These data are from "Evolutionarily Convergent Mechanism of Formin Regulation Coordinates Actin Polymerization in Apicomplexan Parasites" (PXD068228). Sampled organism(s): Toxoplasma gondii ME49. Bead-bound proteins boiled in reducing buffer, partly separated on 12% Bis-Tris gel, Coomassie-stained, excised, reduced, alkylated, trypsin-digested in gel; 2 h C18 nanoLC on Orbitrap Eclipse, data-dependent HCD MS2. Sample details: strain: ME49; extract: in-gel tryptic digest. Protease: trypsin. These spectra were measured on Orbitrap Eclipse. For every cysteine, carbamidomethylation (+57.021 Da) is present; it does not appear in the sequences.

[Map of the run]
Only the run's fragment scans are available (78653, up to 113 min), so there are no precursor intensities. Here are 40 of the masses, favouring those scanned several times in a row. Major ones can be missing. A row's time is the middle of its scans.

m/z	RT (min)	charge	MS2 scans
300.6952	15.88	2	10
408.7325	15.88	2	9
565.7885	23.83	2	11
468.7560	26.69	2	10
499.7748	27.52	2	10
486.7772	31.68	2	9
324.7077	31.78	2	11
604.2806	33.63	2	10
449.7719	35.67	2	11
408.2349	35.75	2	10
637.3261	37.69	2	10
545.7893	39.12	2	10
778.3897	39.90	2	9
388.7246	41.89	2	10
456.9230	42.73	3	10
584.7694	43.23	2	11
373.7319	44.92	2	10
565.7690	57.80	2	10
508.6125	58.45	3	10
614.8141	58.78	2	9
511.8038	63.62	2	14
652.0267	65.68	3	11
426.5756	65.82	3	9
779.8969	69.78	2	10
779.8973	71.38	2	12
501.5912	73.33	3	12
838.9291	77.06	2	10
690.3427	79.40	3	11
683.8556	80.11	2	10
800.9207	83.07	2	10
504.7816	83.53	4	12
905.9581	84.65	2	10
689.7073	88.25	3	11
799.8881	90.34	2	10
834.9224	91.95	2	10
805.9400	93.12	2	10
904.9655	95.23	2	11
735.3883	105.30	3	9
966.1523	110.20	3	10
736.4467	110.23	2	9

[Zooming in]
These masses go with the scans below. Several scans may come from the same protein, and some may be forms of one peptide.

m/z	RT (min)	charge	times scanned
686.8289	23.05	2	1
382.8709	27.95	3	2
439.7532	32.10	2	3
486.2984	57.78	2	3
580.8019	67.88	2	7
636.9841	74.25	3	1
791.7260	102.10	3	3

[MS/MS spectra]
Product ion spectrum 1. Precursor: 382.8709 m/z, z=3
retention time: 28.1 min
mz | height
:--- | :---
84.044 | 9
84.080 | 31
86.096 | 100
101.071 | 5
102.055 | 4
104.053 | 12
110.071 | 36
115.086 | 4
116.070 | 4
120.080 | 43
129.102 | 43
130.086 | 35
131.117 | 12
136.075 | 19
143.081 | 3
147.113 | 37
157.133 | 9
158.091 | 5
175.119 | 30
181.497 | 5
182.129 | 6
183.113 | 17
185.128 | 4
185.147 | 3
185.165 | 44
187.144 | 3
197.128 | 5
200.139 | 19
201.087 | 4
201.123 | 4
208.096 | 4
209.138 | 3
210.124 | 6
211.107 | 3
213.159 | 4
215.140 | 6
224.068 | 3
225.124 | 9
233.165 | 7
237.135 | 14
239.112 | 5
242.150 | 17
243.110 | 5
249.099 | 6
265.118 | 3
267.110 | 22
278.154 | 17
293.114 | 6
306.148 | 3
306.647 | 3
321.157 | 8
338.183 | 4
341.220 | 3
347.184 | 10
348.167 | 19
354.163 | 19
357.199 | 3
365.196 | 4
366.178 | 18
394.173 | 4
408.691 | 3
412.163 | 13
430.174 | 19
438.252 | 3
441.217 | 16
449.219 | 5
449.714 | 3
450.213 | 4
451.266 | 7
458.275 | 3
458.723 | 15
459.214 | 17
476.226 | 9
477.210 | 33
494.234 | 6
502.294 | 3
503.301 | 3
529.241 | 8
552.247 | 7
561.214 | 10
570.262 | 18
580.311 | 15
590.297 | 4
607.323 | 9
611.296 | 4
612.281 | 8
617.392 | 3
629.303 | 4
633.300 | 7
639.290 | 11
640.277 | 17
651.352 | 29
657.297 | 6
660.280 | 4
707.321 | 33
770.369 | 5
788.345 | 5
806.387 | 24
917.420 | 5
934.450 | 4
Marked peaks:
mz,ion
84.044,immonium E-18
84.080,immonium K-17
86.096,immonium L/I
101.071,immonium Q
102.055,immonium E
104.053,immonium M
110.071,immonium H
129.102,y1-18
130.086,y1-17
136.075,immonium Y
147.113,y1
185.165,a2
213.159,b2
278.154,y2
341.220,b3
348.167,internal-VHE-18
354.163,y5^2
365.196,internal-QVH
366.178,internal-VHE
412.163,internal-HEY-18
430.174,internal-HEY
441.217,y3
458.723,y7-18^2
459.214,y7-17^2
494.234,internal-QVHE
529.241,internal-VHEY
552.247,y4-18
561.214,internal-HEYM
570.262,y4
707.321,y5
806.387,y6
917.420,y7-17
934.450,y7
Shortlist:
* VIQVHEYMK (prob. 0.99)
Protein: Uncharacterized protein (TGME49_215430, A0A125YME7)

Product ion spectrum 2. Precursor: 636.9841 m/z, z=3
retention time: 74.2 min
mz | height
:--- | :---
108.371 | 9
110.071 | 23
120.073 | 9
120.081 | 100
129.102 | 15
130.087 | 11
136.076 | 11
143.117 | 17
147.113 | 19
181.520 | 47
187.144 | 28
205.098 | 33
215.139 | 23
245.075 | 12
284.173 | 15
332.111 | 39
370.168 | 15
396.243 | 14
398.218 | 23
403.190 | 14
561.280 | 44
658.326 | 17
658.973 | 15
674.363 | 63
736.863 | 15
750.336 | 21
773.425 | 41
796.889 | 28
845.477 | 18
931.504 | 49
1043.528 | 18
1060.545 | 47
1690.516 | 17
Marked peaks:
mz,ion
110.071,immonium H
120.081,immonium F
129.102,y1-18
130.087,y1-17
136.076,immonium Y
147.113,y1
187.144,internal-LT-28
205.098,b2
215.139,internal-LT
284.173,y2
332.111,internal-SED
398.218,y3
561.280,y4
674.363,y5
736.863,y13-18^2
750.336,b7
773.425,y6
931.504,y8
1043.528,y9-17
1060.545,y9
Shortlist:
* FGLTSEDVESAVIYNHK (prob. 0.99)
Protein: Uncharacterized protein (TGME49_215430, A0A125YME7)

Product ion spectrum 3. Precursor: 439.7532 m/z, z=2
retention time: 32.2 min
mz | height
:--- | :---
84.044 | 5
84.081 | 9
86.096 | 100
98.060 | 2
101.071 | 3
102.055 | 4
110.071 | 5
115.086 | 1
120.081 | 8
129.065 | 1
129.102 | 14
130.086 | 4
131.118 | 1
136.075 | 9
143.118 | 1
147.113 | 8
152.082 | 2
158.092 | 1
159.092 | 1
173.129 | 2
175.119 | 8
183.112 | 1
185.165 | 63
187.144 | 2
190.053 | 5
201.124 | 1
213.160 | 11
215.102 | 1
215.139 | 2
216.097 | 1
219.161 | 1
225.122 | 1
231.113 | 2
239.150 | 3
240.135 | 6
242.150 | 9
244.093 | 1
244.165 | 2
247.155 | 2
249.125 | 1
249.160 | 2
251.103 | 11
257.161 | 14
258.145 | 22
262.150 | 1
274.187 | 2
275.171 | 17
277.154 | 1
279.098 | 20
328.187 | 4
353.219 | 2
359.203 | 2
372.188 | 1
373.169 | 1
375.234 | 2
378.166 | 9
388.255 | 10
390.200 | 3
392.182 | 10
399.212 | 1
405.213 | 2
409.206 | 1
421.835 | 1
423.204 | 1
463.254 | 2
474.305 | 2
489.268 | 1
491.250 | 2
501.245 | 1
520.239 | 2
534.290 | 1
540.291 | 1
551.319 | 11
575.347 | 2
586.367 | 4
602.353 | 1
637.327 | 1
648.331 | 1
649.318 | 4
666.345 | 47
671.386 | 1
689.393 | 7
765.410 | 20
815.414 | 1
Marked peaks:
mz,ion
84.044,immonium Q-17
84.081,immonium K-17
86.096,immonium L/I
101.071,immonium Q
129.102,y1-18
130.086,y1-17
136.075,immonium Y
147.113,y1
185.165,a2
213.160,b2
215.102,internal-VD
242.150,internal-IQ
249.160,internal-YI-28
251.103,internal-DY-28
257.161,y2-18
258.145,y2-17
275.171,y2
277.154,internal-YI
279.098,internal-DY
328.187,b3
378.166,internal-VDY
388.255,y3
392.182,internal-DYI
405.213,internal-YIQ
463.254,a4
491.250,b4
520.239,internal-DYIQ
534.290,y4-17
551.319,y4
648.331,y5-18
649.318,y5-17
666.345,y5
765.410,y6
Shortlist:
* LVDYIQK (prob. 0.99)
Protein: Uncharacterized protein (TGME49_215430, A0A125YME7)

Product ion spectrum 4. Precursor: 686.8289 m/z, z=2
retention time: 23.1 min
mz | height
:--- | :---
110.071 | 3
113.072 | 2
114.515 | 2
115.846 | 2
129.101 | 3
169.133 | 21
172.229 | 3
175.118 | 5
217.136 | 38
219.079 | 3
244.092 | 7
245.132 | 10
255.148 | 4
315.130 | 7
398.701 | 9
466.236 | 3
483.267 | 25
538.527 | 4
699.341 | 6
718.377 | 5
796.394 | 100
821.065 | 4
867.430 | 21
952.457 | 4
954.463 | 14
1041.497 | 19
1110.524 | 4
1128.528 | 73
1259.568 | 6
Marked peaks:
mz,ion
175.118,y1
217.136,a2
219.079,internal-MS
245.132,b2
255.148,y2-17
398.701,y7^2
466.236,y4-17
483.267,y4
699.341,y6
796.394,y7
867.430,y8
954.463,y9
1041.497,y10
1110.524,y11-18
1128.528,y11
1259.568,y12
Shortlist:
* IMSSSAPSEPNPR (prob. 0.99)
Protein: Uncharacterized protein (TGME49_215430, A0A125YME7)

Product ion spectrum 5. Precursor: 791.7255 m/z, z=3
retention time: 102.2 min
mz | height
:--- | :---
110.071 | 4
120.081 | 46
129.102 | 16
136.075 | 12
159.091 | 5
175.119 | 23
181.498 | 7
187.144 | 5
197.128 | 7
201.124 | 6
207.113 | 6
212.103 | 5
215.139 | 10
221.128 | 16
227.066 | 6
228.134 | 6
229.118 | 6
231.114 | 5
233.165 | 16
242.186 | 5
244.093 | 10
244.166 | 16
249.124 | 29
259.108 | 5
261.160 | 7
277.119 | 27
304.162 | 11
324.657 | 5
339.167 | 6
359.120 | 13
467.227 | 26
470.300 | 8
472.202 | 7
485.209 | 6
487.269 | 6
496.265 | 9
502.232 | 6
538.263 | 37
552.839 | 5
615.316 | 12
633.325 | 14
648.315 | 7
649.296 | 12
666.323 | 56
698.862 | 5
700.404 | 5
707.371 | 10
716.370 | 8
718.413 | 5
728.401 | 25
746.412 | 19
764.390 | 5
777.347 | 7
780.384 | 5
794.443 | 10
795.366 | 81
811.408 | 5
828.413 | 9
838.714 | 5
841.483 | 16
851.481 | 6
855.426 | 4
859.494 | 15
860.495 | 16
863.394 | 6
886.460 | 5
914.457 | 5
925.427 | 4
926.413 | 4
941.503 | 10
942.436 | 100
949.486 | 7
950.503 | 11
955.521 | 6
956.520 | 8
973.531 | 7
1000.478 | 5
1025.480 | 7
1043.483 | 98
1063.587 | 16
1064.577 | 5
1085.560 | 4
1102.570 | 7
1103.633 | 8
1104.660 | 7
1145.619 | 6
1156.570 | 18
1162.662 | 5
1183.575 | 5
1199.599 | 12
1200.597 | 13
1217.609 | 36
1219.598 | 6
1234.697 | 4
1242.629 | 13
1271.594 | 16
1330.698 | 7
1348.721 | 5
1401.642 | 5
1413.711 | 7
Marked peaks:
mz,ion
120.081,immonium F
136.075,immonium Y
175.119,y1
187.144,internal-LT-28
197.128,internal-LT-18
201.124,internal-DI-28
215.139,internal-LT
228.134,internal-LN
229.118,internal-DI
233.165,internal-FI-28
242.186,internal-IK
244.093,internal-NE
249.124,a2
259.108,b2-18
261.160,internal-FI
277.119,b2
304.162,y2
324.657,y5-18^2
359.120,internal-NED
467.227,y3
470.300,internal-IKDI
472.202,internal-LNED
487.269,b8^2
538.263,y4
615.316,b5-18
633.325,b5
648.315,y5-18
649.296,y5-17
666.323,y5
707.371,b12-18^2
716.370,b12^2
718.413,a6
728.401,b6-18
746.412,b6
777.347,y6-18
795.366,y6
841.483,b7-18
859.494,b7
860.495,b7 isotope
942.436,y7
955.521,b8-18
956.520,b8-17
973.531,b8
1025.480,y8-18
1043.483,y8
1085.560,b9-17
1102.570,b9
1156.570,y9
1199.599,b10-18
1200.597,b10-18 isotope
1217.609,b10
1271.594,y10
1330.698,b11
Shortlist:
* EFIKDILNEDLTFEQAYER (prob. 0.99)
Protein: Uncharacterized protein (TGME49_215430, A0A125YME7)

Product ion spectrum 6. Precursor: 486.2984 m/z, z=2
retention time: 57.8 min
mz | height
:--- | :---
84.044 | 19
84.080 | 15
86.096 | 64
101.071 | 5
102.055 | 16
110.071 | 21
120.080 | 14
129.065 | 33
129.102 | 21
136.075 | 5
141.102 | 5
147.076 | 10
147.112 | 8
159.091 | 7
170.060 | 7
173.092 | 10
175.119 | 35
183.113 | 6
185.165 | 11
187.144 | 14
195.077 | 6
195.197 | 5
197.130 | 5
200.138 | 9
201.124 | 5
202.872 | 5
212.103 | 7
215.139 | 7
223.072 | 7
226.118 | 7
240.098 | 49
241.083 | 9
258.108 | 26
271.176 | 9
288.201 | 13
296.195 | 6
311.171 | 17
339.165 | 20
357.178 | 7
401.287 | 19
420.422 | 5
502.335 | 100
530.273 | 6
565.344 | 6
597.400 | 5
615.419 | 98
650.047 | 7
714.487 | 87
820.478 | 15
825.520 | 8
Marked peaks:
mz,ion
84.044,immonium E-18
86.096,immonium L/I
101.071,immonium Q
102.055,a1
175.119,y1
187.144,internal-IT-28
197.130,internal-IT-18
215.139,internal-IT
240.098,b2-18
241.083,b2-17
258.108,b2
271.176,y2-17
288.201,y2
339.165,b3-18
357.178,b3
401.287,y3
502.335,y4
615.419,y5
714.487,y6
825.520,y7-17
Shortlist:
* EQVITILR (prob. 0.99)
Protein: Uncharacterized protein (TGME49_215430, A0A125YME7)

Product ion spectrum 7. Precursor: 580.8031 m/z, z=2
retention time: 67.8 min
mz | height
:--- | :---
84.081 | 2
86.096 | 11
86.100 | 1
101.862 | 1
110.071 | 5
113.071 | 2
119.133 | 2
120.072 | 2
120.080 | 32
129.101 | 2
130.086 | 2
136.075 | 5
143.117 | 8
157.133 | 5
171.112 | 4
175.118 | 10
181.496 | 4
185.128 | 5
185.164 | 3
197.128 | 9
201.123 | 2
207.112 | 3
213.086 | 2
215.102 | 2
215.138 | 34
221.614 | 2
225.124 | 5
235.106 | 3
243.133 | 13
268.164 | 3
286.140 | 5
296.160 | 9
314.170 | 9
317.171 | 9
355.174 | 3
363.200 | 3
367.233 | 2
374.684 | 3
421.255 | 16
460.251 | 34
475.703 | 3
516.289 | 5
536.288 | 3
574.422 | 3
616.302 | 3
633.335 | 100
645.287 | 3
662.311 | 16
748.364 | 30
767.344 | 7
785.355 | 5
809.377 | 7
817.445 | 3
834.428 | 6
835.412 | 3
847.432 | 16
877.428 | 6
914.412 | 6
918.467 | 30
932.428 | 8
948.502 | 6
Marked peaks:
mz,ion
86.096,immonium L/I
120.080,immonium F
143.117,internal-AV-28
157.133,internal-LA-28
171.112,internal-AV
175.118,y1
185.128,internal-LA
213.086,internal-DP
215.102,internal-VD
215.138,a2
225.124,b2-18
243.133,b2
286.140,internal-AVD
296.160,b3-18
314.170,b3
317.171,y5^2
374.684,y6^2
421.255,y3
536.288,y4
616.302,y5-17
633.335,y5
748.364,y6
847.432,y7
918.467,y8
Shortlist:
* ELAVDPDFVR (prob. 0.99)
Protein: Uncharacterized protein (TGME49_215430, A0A125YME7)
Probable co-eluting peptide: GTSHPAFSFFSDPTSR [z=3] - y3 363.200, y4 460.251, y6 662.311, b8 785.355, y7 809.377, b9 932.428

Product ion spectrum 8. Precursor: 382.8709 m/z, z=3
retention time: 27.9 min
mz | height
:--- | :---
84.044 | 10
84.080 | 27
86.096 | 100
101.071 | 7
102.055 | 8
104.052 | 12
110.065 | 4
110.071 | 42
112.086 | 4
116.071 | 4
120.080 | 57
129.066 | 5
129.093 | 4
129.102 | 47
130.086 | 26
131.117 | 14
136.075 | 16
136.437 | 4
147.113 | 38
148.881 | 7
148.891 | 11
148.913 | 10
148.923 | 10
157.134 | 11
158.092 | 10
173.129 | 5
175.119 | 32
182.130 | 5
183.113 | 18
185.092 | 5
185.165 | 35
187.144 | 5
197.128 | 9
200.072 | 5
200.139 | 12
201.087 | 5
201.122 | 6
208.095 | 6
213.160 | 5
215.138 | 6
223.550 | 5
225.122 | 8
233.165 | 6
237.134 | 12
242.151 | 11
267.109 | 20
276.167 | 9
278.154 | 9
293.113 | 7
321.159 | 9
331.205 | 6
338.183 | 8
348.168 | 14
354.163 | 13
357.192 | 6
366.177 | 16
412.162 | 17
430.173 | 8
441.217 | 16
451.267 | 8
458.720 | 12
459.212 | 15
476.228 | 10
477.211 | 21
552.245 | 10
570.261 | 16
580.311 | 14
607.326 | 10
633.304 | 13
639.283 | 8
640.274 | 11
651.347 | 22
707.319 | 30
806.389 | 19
The same precursor as scan 1 and at about the same time. Shared peaks include that scan's b2, y1, y2, y3, y4, y5, y5^2 and y6.
Marked peaks:
mz,ion
84.044,immonium E-18
84.080,immonium K-17
86.096,immonium L/I
101.071,immonium Q
102.055,immonium E
104.052,immonium M
110.071,immonium H
129.102,y1-18
130.086,y1-17
136.075,immonium Y
147.113,y1
185.165,a2
213.160,b2
278.154,y2
348.168,internal-VHE-18
354.163,y5^2
366.177,internal-VHE
412.162,internal-HEY-18
430.173,internal-HEY
441.217,y3
458.720,y7-18^2
459.212,y7-17^2
552.245,y4-18
570.261,y4
707.319,y5
806.389,y6
Shortlist:
* VIQVHEYMK (prob. 0.99)
Protein: Uncharacterized protein (TGME49_215430, A0A125YME7)

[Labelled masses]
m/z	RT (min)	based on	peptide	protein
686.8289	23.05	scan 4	IMSSSAPSEPNPR	Uncharacterized protein (A0A125YME7)
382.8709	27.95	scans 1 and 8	VIQVHEYMK	Uncharacterized protein (A0A125YME7)
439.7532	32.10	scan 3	LVDYIQK	Uncharacterized protein (A0A125YME7)
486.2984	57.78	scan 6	EQVITILR	Uncharacterized protein (A0A125YME7)
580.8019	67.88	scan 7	ELAVDPDFVR	Uncharacterized protein (A0A125YME7)
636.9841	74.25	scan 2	FGLTSEDVESAVIYNHK	Uncharacterized protein (A0A125YME7)
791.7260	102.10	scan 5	EFIKDILNEDLTFEQAYER	Uncharacterized protein (A0A125YME7)

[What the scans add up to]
- Scans 1, 2, 3, 4, 5, 6, 7 and 8: 7 peptides of Uncharacterized protein (TGME49_215430, A0A125YME7). These scans cover residues 50-57, 72-90, 130-142, 151-159, 165-171 and 199-225 of its 244 residues.